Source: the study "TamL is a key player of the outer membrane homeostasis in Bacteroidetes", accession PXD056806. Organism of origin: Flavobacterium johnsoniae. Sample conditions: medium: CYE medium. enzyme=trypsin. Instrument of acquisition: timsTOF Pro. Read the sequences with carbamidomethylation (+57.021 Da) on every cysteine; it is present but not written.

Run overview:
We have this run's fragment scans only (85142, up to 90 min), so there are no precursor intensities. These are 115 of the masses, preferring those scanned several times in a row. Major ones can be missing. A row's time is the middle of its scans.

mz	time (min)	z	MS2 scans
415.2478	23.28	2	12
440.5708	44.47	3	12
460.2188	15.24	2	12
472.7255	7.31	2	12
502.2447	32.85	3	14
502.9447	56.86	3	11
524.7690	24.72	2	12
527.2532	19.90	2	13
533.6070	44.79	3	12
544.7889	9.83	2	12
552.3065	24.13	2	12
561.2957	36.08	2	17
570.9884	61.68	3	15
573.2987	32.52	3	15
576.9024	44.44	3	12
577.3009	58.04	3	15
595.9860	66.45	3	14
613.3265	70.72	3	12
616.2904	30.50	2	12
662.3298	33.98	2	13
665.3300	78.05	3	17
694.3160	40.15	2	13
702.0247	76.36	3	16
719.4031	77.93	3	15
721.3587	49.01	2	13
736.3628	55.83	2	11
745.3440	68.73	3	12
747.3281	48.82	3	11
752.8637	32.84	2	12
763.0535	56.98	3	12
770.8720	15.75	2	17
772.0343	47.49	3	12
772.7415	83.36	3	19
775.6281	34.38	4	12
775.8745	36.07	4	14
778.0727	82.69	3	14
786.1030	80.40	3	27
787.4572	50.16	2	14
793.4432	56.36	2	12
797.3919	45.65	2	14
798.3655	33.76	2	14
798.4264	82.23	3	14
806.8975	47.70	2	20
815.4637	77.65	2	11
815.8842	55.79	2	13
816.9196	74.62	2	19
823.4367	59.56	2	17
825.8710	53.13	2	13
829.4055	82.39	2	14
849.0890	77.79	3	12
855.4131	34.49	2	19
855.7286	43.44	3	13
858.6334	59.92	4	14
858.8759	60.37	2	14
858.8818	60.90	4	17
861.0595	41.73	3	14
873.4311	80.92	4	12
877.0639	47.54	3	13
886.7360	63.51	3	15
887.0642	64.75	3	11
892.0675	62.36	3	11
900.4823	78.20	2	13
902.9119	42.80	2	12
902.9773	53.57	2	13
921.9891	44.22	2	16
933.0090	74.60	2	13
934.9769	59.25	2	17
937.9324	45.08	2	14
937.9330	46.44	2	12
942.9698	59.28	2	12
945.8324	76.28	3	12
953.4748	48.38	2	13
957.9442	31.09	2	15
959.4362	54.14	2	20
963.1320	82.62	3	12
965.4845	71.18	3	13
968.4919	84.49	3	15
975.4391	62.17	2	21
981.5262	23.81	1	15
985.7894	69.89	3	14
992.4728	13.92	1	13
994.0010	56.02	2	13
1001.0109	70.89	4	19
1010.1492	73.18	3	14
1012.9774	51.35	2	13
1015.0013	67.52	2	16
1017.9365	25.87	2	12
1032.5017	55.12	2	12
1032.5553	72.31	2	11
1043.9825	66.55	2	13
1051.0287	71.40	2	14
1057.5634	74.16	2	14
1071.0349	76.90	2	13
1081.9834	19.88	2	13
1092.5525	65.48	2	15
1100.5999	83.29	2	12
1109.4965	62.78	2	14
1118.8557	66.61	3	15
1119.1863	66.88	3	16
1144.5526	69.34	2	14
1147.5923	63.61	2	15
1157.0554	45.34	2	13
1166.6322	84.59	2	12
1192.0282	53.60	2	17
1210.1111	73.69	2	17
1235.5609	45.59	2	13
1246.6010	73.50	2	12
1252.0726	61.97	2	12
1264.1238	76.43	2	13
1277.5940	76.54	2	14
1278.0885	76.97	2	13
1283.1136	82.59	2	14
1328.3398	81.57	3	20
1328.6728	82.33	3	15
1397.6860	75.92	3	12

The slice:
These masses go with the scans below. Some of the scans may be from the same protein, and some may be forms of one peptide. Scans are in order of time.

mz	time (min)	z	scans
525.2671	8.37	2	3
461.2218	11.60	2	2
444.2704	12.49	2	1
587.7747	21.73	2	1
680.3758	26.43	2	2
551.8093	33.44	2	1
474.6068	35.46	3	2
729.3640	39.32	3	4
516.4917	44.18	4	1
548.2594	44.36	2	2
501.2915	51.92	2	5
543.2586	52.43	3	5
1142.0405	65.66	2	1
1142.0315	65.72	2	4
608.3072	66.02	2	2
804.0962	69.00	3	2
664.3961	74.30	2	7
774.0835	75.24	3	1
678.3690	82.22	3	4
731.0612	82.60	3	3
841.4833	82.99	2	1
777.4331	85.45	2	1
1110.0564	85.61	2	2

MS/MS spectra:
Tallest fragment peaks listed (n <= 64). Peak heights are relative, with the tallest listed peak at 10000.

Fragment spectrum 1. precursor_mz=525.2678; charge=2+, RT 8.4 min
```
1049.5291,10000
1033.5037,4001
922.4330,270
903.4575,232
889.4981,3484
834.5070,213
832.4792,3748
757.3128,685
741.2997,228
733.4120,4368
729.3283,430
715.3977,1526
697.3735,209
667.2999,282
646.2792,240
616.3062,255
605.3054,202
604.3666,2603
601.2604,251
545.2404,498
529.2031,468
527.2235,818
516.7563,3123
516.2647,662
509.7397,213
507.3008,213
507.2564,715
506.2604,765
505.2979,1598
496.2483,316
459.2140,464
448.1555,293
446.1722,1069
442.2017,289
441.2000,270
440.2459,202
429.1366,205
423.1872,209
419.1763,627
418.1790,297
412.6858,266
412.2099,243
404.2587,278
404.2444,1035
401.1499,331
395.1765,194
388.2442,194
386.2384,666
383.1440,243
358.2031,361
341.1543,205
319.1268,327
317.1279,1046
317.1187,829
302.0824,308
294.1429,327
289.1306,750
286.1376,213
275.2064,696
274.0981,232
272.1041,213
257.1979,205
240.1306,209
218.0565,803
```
Peptide candidates:
1. CGVEVTEKK: 0.99
Fragment annotation: 1049.5291 = precursor, 733.4120 = y6, 832.4792 = y7, 889.4981 = y8, 516.7563 = precursor-NH3++, 604.3666 = y5, 505.2979 = y4, 715.3977 = y6-H2O, 446.1722 = b4, 317.1279 = b3, 404.2444 = y3, 527.2235 = b5-H2O, 218.0565 = b2, 289.1306 = a3, 275.2064 = y2, 757.3128 = b7-H2O, 386.2384 = y3-H2O, 516.2647 = precursor-H2O++, 545.2404 = b5, 358.2031 = y6-H2O++, 646.2792 = b6, 286.1376 = GVE internal, 257.1979 = y2-H2O

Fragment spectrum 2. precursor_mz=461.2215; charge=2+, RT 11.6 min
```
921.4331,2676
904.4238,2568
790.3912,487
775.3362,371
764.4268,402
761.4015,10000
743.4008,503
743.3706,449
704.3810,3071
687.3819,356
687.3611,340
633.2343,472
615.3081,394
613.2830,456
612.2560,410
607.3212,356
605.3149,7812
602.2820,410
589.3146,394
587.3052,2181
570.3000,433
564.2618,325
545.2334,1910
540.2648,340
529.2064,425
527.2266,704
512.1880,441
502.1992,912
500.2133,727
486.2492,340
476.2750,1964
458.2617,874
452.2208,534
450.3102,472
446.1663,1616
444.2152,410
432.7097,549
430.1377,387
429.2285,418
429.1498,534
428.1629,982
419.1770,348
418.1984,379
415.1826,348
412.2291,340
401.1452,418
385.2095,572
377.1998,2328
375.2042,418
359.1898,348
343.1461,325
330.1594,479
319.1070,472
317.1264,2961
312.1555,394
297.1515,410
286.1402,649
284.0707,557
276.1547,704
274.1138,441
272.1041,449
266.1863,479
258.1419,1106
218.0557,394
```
Relative to scan 1, this peptide measures about 128.09 Da lighter. Recurring here: that scan's b2, b3, b4 and b5. Moved by the same mass: that scan's y3 to 276.1547 (y2 here), y4 to 377.1998 (y3 here), y5 to 476.2750 (y4 here), y6 to 605.3149 (y5 here), y7 to 704.3810 (y6 here).
Peptide candidates:
1. CGVEVTEK: 0.99
Fragment annotation: 761.4015 = y7, 605.3149 = y5, 704.3810 = y6, 317.1264 = b3, 921.4331 = precursor, 377.1998 = y3, 587.3052 = y5-H2O, 476.2750 = y4, 545.2334 = b5, 446.1663 = b4, 258.1419 = y2-H2O, 428.1629 = b4-H2O, 458.2617 = y4-H2O, 276.1547 = y2, 527.2266 = b5-H2O, 286.1402 = GVE internal, 385.2095 = GVEV internal, 452.2208 = precursor-H2O++, 743.4008 = y7-H2O, 218.0557 = b2, 775.3362 = b7, 359.1898 = y3-H2O, 687.3611 = y6-NH3

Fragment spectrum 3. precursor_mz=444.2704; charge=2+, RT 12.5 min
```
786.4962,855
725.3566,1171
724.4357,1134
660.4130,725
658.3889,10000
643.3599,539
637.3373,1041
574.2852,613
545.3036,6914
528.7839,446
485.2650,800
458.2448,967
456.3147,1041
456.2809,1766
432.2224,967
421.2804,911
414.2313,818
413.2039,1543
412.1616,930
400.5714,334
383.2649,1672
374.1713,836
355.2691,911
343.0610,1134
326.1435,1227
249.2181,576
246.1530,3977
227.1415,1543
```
Peptide candidates:
1. TKLIADAR: 0.99
Fragment annotation: 658.3889 = y6, 545.3036 = y5, 246.1530 = y2, 456.3147 = b4, 432.2224 = y4, 355.2691 = KLI internal, 786.4962 = y7

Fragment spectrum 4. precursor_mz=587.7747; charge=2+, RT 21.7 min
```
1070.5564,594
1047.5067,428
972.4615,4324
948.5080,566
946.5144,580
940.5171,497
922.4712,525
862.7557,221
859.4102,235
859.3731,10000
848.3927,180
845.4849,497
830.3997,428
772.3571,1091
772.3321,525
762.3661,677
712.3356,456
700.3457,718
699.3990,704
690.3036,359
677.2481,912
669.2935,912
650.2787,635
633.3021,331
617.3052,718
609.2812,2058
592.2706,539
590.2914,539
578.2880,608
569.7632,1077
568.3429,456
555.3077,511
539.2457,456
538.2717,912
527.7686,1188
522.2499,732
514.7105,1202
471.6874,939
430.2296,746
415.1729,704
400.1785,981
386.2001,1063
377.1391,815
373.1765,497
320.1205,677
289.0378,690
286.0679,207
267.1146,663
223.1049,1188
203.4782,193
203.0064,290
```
Peptide candidates:
1. AMLSYSSGSSGK: 0.90
Fragment annotation: 859.3731 = y9, 972.4615 = y10, 609.2812 = y7, 522.2499 = y6

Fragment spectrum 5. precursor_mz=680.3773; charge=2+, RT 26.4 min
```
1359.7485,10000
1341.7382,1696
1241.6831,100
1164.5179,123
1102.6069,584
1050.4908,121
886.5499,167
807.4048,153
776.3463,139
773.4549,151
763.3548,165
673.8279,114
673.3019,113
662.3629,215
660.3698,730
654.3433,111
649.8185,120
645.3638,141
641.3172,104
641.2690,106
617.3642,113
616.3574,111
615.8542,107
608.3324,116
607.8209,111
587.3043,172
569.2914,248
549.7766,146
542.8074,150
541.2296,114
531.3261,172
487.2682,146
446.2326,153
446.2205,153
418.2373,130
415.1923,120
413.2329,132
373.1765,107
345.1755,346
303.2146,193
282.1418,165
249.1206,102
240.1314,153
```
Peptide candidates:
1. EKSELLEIDRK: 0.99
Fragment annotation: 1359.7485 = precursor, 660.3698 = y5, 1102.6069 = y9, 345.1755 = b3, 569.2914 = b5-H2O, 303.2146 = y2, 531.3261 = y4, 587.3043 = b5, 886.5499 = y7, 240.1314 = b2-H2O, 773.4549 = y6, 542.8074 = y9-H2O++, 418.2373 = y3, 616.3574 = y10++ isotope, 615.8542 = y10++

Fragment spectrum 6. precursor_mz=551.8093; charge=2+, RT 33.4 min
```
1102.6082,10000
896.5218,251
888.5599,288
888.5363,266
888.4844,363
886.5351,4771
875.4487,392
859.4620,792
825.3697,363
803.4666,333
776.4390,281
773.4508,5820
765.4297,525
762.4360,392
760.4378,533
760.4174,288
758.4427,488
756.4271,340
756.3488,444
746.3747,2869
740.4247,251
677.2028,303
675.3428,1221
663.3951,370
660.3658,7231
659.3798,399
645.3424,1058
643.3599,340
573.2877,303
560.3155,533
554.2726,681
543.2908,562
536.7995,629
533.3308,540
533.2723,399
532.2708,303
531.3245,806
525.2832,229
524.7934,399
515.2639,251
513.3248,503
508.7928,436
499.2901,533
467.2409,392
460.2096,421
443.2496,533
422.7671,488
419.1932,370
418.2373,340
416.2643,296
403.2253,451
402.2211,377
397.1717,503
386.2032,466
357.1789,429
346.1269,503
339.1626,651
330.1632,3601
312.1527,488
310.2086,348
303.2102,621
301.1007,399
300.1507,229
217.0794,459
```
Against scan 5, this peptide measures about 257.14 Da lighter. The peaks in common include that scan's y2, y3, y4, y5, y6 and y7. Shifted by that mass: scan 5's b5 to 330.1632 (b3 here).
Peptide candidates:
1. SELLEIDRK: 0.99
Fragment annotation: 1102.6082 = precursor, 660.3658 = y5, 773.4508 = y6, 886.5351 = y7, 330.1632 = b3, 531.3245 = y4, 554.2726 = b5-H2O, 303.2102 = y2, 543.2908 = precursor-NH3++, 443.2496 = b4, 499.2901 = y8-H2O++, 312.1527 = b3-H2O, 217.0794 = b2, 418.2373 = y3, 756.4271 = y6-NH3
Looks chimeric with: ELIADQGSIR/2 at m/z 551.30, with 560.3155 = y5, 675.3428 = y6, 746.3747 = y7, 859.4620 = y8

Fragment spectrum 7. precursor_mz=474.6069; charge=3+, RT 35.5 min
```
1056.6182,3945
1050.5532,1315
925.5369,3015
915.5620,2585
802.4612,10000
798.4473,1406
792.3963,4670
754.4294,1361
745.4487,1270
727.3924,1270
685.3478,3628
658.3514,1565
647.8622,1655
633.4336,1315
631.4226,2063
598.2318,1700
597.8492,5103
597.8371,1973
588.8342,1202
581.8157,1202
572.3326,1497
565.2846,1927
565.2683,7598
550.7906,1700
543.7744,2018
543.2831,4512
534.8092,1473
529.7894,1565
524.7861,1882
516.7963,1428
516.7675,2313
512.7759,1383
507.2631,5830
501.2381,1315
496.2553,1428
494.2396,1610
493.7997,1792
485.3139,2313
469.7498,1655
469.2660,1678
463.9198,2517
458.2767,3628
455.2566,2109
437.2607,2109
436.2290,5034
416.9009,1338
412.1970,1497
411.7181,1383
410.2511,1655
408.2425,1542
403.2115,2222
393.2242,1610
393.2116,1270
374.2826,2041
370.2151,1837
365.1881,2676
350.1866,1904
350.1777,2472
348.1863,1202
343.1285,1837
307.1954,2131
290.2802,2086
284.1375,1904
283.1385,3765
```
Peptide candidates:
1. NLHAAIGDKEILK: 0.99
Fragment annotation: 802.4612 = y7, 507.2631 = b5, 597.8492 = y11++, 436.2290 = b4, 792.3963 = b8, 458.2767 = y8++, 365.1881 = b3, 915.5620 = y8, 516.7675 = b10-NH3++, 307.1954 = y5-NH3++, 493.7997 = y9++, 393.2242 = y7-NH3++, 745.4487 = y6, 581.8157 = b11++, 588.8342 = y11-H2O++

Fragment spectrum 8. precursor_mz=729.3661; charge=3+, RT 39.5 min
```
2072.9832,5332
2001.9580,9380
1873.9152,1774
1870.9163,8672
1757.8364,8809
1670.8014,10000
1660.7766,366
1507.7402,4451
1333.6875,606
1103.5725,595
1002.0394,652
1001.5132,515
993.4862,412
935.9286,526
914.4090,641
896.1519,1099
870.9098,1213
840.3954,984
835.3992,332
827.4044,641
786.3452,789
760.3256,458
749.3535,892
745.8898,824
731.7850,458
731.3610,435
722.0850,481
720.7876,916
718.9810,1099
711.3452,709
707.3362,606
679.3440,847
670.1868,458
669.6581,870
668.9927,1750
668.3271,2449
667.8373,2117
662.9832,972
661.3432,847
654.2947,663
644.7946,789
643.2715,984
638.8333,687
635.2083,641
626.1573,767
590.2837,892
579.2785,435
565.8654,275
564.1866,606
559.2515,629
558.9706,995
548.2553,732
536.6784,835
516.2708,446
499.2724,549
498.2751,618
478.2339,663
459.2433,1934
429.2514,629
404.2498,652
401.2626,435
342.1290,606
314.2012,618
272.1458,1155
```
Peptide candidates:
1. IAMLSYSSGSSGKGDEVDKVR: 0.99
Fragment annotation: 1670.8014 = y16, 2001.9580 = y19, 1757.8364 = y17, 1870.9163 = y18, 2072.9832 = y20, 1507.7402 = y15, 459.2433 = y8++, 870.9098 = y17-NH3++, 661.3432 = b6-H2O, 679.3440 = b6, 638.8333 = y12++, 827.4044 = y16-NH3++, 429.2514 = b4, 498.2751 = b5-H2O, 1333.6875 = y13, 401.2626 = a4, 835.3992 = b17++

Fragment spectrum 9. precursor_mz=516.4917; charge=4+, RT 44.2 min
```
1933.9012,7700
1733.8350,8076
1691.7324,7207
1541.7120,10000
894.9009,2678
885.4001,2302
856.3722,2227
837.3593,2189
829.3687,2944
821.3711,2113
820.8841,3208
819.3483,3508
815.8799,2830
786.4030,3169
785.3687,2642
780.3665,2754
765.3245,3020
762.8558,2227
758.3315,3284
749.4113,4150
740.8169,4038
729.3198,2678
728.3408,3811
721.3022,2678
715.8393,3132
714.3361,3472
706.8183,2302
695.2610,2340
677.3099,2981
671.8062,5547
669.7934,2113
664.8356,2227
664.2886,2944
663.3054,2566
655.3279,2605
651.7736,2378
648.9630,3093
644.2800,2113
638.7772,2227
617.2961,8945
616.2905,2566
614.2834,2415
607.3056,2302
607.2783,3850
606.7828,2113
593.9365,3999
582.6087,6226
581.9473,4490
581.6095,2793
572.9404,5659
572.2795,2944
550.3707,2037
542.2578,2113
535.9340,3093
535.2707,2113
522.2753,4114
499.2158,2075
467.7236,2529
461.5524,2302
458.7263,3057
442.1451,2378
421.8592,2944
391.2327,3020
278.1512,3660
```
Peptide candidates:
1. ESNENRENRPEWMIMK: 0.90
Fragment annotation: 1933.9012 = y15, 522.2753 = y4, 278.1512 = y2, 458.7263 = y7-H2O++, 391.2327 = y3, 616.2905 = y14+++, 467.7236 = y7++, 535.2707 = y12+++, 669.7934 = b11-NH3++

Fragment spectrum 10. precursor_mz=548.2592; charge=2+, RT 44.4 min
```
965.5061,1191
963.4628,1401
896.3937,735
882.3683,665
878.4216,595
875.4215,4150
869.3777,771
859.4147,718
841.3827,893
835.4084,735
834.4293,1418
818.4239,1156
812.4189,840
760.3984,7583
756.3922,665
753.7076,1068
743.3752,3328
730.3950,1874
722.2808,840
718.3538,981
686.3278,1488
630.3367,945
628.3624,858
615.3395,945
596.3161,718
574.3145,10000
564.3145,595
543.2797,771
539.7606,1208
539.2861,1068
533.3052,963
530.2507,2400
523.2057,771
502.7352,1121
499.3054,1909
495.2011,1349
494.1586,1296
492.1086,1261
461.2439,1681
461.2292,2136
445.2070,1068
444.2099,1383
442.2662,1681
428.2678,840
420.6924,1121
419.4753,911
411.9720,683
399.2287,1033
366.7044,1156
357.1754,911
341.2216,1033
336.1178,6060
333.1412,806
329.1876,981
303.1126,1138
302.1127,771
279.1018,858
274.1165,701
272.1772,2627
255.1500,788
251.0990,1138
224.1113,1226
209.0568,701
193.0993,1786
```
Peptide candidates:
1. GYDWIKAEN: 0.99
Fragment annotation: 574.3145 = y5, 760.3984 = y6, 336.1178 = b3, 875.4215 = y7, 743.3752 = y6-NH3, 461.2292 = y4, 499.3054 = WIKA internal, 193.0993 = a2, 442.2662 = IKAE internal, 834.4293 = b7, 963.4628 = b8, 444.2099 = y4-NH3, 428.2678 = WIK internal, 333.1412 = y3, 302.1127 = DW internal, 274.1165 = DW-CO internal

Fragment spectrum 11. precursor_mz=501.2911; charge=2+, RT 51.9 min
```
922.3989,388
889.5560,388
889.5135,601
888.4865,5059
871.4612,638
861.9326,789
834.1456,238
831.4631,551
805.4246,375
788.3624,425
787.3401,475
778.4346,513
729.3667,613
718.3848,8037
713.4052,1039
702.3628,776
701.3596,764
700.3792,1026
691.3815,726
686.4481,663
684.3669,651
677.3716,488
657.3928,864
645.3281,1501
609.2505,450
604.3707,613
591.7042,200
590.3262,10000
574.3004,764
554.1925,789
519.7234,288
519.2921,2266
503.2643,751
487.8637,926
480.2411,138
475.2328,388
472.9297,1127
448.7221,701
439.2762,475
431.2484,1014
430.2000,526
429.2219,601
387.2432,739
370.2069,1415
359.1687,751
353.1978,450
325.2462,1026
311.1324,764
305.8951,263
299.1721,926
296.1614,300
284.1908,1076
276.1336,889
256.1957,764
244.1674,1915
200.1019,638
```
Peptide candidates:
1. LGIQAFQPK: 0.99
Fragment annotation: 590.3262 = y5, 718.3848 = y6, 888.4865 = y8, 519.2921 = y4, 244.1674 = y2, 370.2069 = GIQA internal, 284.1908 = b3, 299.1721 = GIQ internal, 276.1336 = FQ internal, 256.1957 = a3, 701.3596 = y6-NH3, 200.1019 = QA internal, 871.4612 = y8-NH3, 831.4631 = y7

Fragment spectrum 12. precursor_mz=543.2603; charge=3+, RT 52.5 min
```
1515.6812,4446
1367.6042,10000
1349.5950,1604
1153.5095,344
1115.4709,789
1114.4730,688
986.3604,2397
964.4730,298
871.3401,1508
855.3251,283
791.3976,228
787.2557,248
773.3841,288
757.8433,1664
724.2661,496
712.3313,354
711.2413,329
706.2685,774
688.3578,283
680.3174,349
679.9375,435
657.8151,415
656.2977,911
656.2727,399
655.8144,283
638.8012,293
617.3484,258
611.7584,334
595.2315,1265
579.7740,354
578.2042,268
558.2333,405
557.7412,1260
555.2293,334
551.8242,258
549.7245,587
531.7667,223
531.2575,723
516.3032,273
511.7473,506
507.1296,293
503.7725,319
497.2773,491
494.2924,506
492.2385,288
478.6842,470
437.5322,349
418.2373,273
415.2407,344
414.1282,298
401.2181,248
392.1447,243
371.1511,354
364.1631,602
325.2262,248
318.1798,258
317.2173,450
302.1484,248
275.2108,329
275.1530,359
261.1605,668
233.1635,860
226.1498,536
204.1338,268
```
Peptide candidates:
1. IFGPVKDFECACGK: 0.99
Fragment annotation: 1367.6042 = y12, 986.3604 = y8, 757.8433 = y13++, 1349.5950 = y12-H2O, 871.3401 = y7, 595.2315 = y5, 557.7412 = y9++, 233.1635 = a2, 1115.4709 = y9 isotope, 706.2685 = y6-H2O, 1114.4730 = y9, 261.1605 = b2, 364.1631 = y3, 724.2661 = y6, 437.5322 = y11+++, 415.2407 = b4, 204.1338 = y2, 578.2042 = y5-NH3, 318.1798 = b3, 302.1484 = FGP internal, 401.2181 = FGPV internal, 392.1447 = DFE internal

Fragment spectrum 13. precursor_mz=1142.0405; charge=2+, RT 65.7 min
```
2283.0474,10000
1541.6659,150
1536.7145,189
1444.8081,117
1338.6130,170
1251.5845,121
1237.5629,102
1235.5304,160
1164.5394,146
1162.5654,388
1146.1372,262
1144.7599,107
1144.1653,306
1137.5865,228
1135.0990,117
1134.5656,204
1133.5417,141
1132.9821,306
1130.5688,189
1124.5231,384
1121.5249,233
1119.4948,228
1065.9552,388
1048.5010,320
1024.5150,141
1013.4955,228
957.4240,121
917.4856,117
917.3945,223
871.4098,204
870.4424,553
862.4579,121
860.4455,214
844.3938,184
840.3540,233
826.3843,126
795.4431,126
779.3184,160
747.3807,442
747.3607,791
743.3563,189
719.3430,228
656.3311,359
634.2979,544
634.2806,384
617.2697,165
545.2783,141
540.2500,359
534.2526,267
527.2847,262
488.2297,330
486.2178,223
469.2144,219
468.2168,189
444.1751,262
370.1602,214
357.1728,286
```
Peptide candidates:
1. EQVEGISTNYNMGLITN(deam)NER: 0.45
2. EQVEGISTNYNMGLITNN(deam)ER: 0.40
3. anything else: 0.15
Fragment annotation under the best match: 2283.0474 = precursor, 747.3607 = y6, 1162.5654 = y10, 634.2806 = y5, 656.3311 = b6, 1048.5010 = y9, 357.1728 = b3, 1121.5249 = b10, 1013.4955 = y18++, 486.2178 = b4, 860.4455 = y7, 468.2168 = b4-H2O, 743.3563 = b7, 1536.7145 = b14, 844.3938 = b8, 1235.5304 = b11, 826.3843 = b8-H2O, 917.4856 = y8

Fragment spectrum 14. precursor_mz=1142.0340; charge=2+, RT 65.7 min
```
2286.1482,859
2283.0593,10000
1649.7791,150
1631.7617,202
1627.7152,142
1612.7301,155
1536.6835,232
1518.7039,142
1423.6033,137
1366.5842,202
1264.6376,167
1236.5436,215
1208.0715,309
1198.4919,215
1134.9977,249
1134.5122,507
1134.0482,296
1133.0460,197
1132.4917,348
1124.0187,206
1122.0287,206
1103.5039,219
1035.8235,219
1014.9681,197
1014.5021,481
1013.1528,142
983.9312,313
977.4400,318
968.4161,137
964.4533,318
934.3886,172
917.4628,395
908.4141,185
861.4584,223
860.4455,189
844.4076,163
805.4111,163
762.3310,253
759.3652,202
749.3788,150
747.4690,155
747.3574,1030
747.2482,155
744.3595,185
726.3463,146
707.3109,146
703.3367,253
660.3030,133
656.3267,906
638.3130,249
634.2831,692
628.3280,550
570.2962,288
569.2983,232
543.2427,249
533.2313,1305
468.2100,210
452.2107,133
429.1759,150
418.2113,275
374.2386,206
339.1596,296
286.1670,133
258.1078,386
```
Peptide candidates:
1. EQVEGISTNYNMGLITNNER(cit): 0.75
2. EQVEGISTNYNMGLITN(deam)NER: 0.10
Fragment annotation under the best match: 2283.0593 = precursor, 533.2313 = y4, 747.3574 = y6, 656.3267 = b6, 634.2831 = y5, 628.3280 = a6, 917.4628 = y8, 258.1078 = b2, 339.1596 = b3-H2O, 762.3310 = y13-NH3++, 543.2427 = b5, 638.3130 = b6-H2O, 1536.6835 = b14, 1103.5039 = b10-H2O, 468.2100 = b4-H2O, 1366.5842 = b12, 1631.7617 = b15-H2O, 1133.0460 = precursor-H2O++, 860.4455 = y7, 844.4076 = b8, 1649.7791 = b15, 1518.7039 = b14-H2O, 1627.7152 = y14, 1423.6033 = b13

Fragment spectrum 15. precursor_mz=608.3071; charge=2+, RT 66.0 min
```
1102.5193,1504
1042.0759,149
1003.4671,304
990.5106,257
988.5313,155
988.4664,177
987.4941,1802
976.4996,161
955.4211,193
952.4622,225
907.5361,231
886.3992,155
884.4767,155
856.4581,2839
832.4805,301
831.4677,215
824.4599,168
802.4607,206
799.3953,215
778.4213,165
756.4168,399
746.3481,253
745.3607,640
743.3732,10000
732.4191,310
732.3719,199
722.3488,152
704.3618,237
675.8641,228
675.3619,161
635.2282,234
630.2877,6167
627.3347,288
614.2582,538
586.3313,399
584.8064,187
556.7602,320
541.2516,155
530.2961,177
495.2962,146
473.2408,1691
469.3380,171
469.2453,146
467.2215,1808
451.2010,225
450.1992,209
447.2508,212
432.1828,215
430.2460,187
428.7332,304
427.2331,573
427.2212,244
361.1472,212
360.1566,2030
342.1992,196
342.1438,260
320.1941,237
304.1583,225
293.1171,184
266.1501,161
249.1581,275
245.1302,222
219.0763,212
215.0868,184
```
Peptide candidates:
1. LDMIIYYER: 0.99
Fragment annotation: 743.3732 = y5, 630.2877 = y4, 856.4581 = y6, 360.1566 = b3, 467.2215 = y3, 987.4941 = y7, 473.2408 = b4, 1102.5193 = y8, 586.3313 = b5, 428.7332 = y6++, 342.1438 = b3-H2O, 304.1583 = y2, 245.1302 = MI internal, 450.1992 = y3-NH3

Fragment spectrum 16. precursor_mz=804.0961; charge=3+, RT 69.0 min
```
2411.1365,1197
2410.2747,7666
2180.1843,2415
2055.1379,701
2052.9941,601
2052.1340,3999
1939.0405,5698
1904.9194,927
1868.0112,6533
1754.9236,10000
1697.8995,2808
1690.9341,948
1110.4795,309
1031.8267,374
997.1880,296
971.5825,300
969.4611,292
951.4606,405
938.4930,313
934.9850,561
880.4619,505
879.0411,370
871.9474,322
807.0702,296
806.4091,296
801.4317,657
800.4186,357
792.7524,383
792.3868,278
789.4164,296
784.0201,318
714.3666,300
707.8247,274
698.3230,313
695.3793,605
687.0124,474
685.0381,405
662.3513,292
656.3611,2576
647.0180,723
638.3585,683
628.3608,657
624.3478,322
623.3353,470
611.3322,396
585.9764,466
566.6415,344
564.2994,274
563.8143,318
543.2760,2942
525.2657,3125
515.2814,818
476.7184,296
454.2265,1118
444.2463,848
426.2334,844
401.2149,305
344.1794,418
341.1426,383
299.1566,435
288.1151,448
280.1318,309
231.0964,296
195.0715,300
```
Peptide candidates:
1. ETGALAIGPM(ox)LQGLNKPVNDLSR: 0.90
Fragment annotation: 1754.9236 = y16, 2410.2747 = precursor, 1868.0112 = y17, 1939.0405 = y18, 2052.1340 = y19, 525.2657 = b6-H2O, 543.2760 = b6, 1697.8995 = y15, 656.3611 = b7, 2180.1843 = y21, 454.2265 = b5-H2O, 515.2814 = a6, 638.3585 = b7-H2O, 695.3793 = b8-H2O, 288.1151 = b3, 341.1426 = b4-H2O, 800.4186 = y7, 231.0964 = b2, 662.3513 = y12-NH3++

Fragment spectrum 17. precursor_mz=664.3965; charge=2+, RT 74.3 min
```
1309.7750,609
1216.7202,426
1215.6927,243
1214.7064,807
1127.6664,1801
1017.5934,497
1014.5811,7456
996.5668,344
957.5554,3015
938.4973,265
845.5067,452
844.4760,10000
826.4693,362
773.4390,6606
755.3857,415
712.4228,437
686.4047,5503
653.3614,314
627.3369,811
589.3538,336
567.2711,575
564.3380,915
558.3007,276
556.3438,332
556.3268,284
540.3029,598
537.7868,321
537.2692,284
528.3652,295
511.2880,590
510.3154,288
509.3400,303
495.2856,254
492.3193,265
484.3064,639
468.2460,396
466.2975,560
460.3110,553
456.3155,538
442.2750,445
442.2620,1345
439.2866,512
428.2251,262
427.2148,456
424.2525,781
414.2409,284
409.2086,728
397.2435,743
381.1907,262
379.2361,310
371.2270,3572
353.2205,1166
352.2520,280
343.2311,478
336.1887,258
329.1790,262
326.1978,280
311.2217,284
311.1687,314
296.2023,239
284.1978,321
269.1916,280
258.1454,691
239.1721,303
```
Peptide candidates:
1. ISIGLASPESILK: 0.99
Fragment annotation: 844.4760 = y8, 1014.5811 = y10, 773.4390 = y7, 686.4047 = y6, 371.2270 = b4, 957.5554 = y9, 1127.6664 = y11, 353.2205 = b4-H2O, 564.3380 = y11++, 1214.7064 = y12, 258.1454 = SIG internal, 484.3064 = b5, 540.3029 = PESIL internal, 466.2975 = b5-H2O, 460.3110 = y4, 456.3155 = a5, 343.2311 = a4, 427.2148 = PESI internal, 826.4693 = y8-H2O, 996.5668 = y10-H2O, 589.3538 = y5, 284.1978 = IGL internal, 329.1790 = GLAS internal

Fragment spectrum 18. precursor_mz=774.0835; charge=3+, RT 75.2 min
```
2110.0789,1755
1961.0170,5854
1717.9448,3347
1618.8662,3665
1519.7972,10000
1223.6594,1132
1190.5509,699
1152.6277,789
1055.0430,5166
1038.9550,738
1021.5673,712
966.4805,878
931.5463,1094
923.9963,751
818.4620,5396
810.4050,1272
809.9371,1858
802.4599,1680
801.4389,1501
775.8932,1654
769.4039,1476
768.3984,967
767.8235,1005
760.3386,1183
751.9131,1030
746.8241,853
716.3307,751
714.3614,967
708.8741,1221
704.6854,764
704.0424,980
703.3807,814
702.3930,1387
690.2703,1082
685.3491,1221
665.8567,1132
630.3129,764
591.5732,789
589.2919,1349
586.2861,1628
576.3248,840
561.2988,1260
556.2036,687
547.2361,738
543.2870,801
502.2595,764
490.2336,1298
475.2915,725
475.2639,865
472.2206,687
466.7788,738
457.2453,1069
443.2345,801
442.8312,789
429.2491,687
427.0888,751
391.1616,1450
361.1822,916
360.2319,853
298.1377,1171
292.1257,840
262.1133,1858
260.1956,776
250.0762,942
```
Peptide candidates:
1. VLFNEVVPEAAGYIN(deam)DVLTKK: 0.80
2. anything else: 0.20
Fragment annotation: 1519.7972 = y14, 1961.0170 = y18, 818.4620 = y7, 1618.8662 = y15, 1717.9448 = y16, 809.9371 = y15++, 586.2861 = b5-NH3, 801.4389 = b7, 391.1616 = FNE internal, 702.3930 = b6, 490.2336 = FNEV internal, 685.3491 = b6-NH3, 298.1377 = PEA internal, 931.5463 = y8, 457.2453 = b4-NH3, 768.3984 = precursor-NH3+++, 360.2319 = b3, 576.3248 = y10++, 923.9963 = y17++

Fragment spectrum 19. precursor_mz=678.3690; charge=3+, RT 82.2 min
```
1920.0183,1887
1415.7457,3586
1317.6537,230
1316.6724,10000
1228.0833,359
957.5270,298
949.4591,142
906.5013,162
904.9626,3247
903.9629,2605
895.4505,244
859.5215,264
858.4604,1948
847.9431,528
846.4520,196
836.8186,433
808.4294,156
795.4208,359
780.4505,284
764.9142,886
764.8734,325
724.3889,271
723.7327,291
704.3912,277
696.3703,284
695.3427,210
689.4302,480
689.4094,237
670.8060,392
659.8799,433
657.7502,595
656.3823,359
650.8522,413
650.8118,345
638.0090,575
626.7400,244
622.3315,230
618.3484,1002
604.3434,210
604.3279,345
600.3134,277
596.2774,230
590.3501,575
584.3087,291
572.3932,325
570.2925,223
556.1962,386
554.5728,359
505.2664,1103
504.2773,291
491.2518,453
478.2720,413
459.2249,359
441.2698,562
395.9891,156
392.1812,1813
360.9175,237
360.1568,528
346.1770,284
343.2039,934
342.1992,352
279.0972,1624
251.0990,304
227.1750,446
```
Peptide candidates:
1. LLDYIVPDFVHVLYNGR: 0.99
Fragment annotation: 1316.6724 = y11, 1415.7457 = y12, 903.9629 = y15++, 858.4604 = y7, 1920.0183 = y16, 392.1812 = LDY internal, 279.0972 = DY internal, 505.2664 = b4, 618.3484 = b5, 764.9142 = y13++, 360.1568 = PDF internal, 491.2518 = DYIV internal, 227.1750 = b2, 459.2249 = VPDF internal, 342.1992 = b3, 957.5270 = y8, 895.4505 = y15-NH3++, 622.3315 = y5, 846.4520 = y14++

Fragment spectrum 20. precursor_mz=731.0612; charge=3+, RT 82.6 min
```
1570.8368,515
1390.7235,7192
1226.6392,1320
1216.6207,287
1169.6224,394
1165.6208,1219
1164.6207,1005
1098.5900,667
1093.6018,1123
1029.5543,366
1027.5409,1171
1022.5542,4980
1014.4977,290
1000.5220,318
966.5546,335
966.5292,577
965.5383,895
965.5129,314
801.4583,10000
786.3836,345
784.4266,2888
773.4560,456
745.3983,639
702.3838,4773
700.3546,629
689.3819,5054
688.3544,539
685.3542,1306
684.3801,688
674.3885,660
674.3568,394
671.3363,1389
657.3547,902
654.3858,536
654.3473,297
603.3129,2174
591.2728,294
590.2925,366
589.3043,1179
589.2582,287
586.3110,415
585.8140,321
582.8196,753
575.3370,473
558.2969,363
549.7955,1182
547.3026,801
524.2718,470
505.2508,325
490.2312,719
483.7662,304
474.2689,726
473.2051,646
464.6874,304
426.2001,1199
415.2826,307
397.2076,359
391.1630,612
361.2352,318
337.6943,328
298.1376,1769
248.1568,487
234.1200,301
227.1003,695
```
Peptide candidates:
1. VLFNEVVPEAAGYINDVLTK: 0.99
Fragment annotation: 801.4583 = b7, 1390.7235 = y13, 689.3819 = y6, 1022.5542 = y9, 702.3838 = b6, 784.4266 = b7-NH3, 603.3129 = b5, 298.1376 = PEA internal, 1226.6392 = b12, 685.3542 = b6-NH3, 1165.6208 = y11 isotope, 426.2001 = PEAAG internal, 1027.5409 = b9, 1093.6018 = y10, 1164.6207 = y11, 965.5383 = y8, 547.3026 = y10++, 582.8196 = y11++, 474.2689 = b4, 490.2312 = FNEV internal, 684.3801 = b6-H2O, 1098.5900 = b10, 674.3885 = a6, 745.3983 = y14++, 391.1630 = FNE internal, 1570.8368 = y15-H2O, 248.1568 = y2, 575.3370 = y5, 773.4560 = a7, 1169.6224 = b11, 397.2076 = VPEA internal, 589.2582 = PEAAGY internal

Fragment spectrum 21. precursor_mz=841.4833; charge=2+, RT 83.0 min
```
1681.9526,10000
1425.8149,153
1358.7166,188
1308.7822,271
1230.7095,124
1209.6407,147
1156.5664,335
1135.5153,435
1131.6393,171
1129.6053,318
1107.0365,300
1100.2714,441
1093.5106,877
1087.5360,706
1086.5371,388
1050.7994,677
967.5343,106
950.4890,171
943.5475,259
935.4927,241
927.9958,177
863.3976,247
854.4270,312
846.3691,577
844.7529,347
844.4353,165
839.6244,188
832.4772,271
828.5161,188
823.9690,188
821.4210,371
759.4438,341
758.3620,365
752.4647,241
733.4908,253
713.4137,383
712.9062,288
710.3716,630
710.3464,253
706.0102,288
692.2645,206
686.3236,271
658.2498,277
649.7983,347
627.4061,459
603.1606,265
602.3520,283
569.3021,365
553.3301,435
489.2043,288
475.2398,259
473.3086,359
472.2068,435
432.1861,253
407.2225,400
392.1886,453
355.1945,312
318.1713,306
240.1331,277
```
Peptide candidates:
1. KEPVVWDILENVIK: 0.90
Fragment annotation: 553.3301 = b5, 713.4137 = y12++ isotope, 473.3086 = y4, 1129.6053 = y9, 355.1945 = b3, 854.4270 = b7, 712.9062 = y12++, 602.3520 = y5, 240.1331 = b2-H2O, 832.4772 = precursor-H2O++, 943.5475 = y8, 828.5161 = y7, 950.4890 = b8-NH3, 1209.6407 = b10, 967.5343 = b8

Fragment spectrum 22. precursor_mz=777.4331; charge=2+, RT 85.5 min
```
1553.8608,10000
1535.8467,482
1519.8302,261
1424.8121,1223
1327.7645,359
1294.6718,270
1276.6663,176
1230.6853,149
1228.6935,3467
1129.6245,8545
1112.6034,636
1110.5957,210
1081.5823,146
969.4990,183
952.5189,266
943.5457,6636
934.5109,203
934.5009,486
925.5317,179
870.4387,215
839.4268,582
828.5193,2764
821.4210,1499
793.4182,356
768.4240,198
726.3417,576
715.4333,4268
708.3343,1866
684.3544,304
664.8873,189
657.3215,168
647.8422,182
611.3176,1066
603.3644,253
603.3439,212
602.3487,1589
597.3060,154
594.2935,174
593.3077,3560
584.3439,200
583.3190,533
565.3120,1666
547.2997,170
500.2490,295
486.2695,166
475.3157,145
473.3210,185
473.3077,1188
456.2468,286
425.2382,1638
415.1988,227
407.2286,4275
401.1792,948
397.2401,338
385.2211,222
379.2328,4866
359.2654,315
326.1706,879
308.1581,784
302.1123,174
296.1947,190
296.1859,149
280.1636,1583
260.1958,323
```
Compared with scan 21, the neutral mass is about 128.10 Da lighter. Recurring here: scan 21's y4, y5, y7, y8 and y9. Moved by the same mass: scan 21's b5 to 425.2382 (b4 here), b7 to 726.3417 (b6 here), b8 to 839.4268 (b7 here).
Peptide candidates:
1. EPVVWDILENVIK: 0.99
Fragment annotation: 1553.8608 = precursor, 1129.6245 = y9, 943.5457 = y8, 407.2286 = b4-H2O, 715.4333 = y6, 593.3077 = b5-H2O, 1228.6935 = y10, 828.5193 = y7, 708.3343 = b6-H2O, 565.3120 = y9++, 425.2382 = b4, 602.3487 = y5, 821.4210 = b7-H2O, 1424.8121 = y12, 473.3077 = y4, 611.3176 = b5, 401.1792 = VWD internal, 326.1706 = b3, 308.1581 = b3-H2O, 1112.6034 = y9-NH3, 839.4268 = b7, 726.3417 = b6, 583.3190 = a5, 934.5009 = b8-H2O, 1327.7645 = y11, 260.1958 = y2, 359.2654 = y3, 500.2490 = VVWD internal, 456.2468 = LENV internal, 1294.6718 = b11, 952.5189 = b8, 415.1988 = WDI internal, 385.2211 = VVW internal, 584.3439 = y5-H2O, 768.4240 = precursor-H2O++, 296.1947 = PVV internal, 925.5317 = y8-H2O, 1276.6663 = b11-H2O, 302.1123 = WD internal, 597.3060 = PVVWD internal

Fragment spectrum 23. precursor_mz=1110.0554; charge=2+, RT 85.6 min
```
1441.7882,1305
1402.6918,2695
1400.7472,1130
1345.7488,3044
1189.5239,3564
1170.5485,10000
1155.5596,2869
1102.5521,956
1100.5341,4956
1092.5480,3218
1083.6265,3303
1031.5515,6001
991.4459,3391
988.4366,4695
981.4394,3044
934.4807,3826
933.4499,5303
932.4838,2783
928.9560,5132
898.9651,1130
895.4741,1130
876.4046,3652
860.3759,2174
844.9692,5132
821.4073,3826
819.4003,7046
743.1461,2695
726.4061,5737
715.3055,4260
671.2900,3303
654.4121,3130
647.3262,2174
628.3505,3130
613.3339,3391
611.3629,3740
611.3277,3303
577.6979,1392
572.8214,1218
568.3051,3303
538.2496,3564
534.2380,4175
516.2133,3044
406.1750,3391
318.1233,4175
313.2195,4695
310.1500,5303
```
Peptide candidates:
1. GCTVDDIINTVVITAIQAQGM: 0.90
Fragment annotation: 1170.5485 = b11-H2O, 819.4003 = y8, 1031.5515 = y10, 988.4366 = b9, 534.2380 = y5, 406.1750 = y4, 932.4838 = y9

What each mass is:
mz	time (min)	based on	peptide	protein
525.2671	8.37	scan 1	CGVEVTEKK	rpoC
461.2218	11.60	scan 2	CGVEVTEK	rpoC
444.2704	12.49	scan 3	TKLIADAR	rpoC
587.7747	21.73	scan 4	AMLSYSSGSSGK	Phosphate acetyltransferase (A0A1M5M4L0)
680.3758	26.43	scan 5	EKSELLEIDRK	Iron-regulated ABC transporter ATPase subunit SufC (A0A1B2TYS2)
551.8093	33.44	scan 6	SELLEIDRK	Iron-regulated ABC transporter ATPase subunit SufC (A0A1B2TYS2)
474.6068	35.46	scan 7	NLHAAIGDKEILK	Iron-regulated ABC transporter ATPase subunit SufC (A0A1B2TYS2)
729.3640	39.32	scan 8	IAMLSYSSGSSGKGDEVDKVR	Phosphate acetyltransferase (A0A1M5M4L0)
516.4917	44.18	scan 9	ESNENRENRPEWMIMK	rpoC
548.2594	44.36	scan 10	GYDWIKAEN	Iron-regulated ABC transporter ATPase subunit SufC (A0A1B2TYS2)
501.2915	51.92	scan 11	LGIQAFQPK	rpoC
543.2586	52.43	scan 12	IFGPVKDFECACGK	rpoC
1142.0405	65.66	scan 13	EQVEGISTNYNMGLITN(deam)NER (site uncertain)	rpoC
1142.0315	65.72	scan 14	EQVEGISTNYNMGLITNNER(cit) (site uncertain)	rpoC
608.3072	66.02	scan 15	LDMIIYYER	rpoC
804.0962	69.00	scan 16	ETGALAIGPM(ox)LQGLNKPVNDLSR	Phosphate acetyltransferase (A0A1M5M4L0)
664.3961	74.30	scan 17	ISIGLASPESILK	rpoC
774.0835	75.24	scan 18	VLFNEVVPEAAGYIN(deam)DVLTKK (uncertain)	rpoC, if the peptide is right
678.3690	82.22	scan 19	LLDYIVPDFVHVLYNGR	Iron-regulated ABC transporter ATPase subunit SufC (A0A1B2TYS2)
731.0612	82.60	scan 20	VLFNEVVPEAAGYINDVLTK	rpoC
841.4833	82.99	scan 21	KEPVVWDILENVIK	rpoC
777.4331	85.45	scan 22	EPVVWDILENVIK	rpoC
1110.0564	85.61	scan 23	GCTVDDIINTVVITAIQAQGM	Phosphate acetyltransferase (A0A1M5M4L0)

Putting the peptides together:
- Scans 1, 2, 3, 9, 11, 12, 13, 14, 15, 17, 20, 21 and 22: 12 peptides of DNA-directed RNA polymerase subunit beta' (rpoC, A5FIJ4). These scans cover residues 20-32, 61-74, 88-96, 135-143, 246-261, 425-438, 453-461, 599-618 and 671-698 of its 1436 residues. Scan 18 may belong here too.
- Scans 4, 8, 16 and 23: 4 peptides of Phosphate acetyltransferase (SAMN05444388_10446, A0A1M5M4L0). These scans cover residues 570-590 and 654-697 of its 697 residues.
- Scans 5, 6, 7, 10 and 19: 5 peptides of Iron-regulated ABC transporter ATPase subunit SufC (SAMN05444388_101761, A0A1B2TYS2). These scans cover residues 6-18, 126-136, 207-223 and 240-248 of its 248 residues.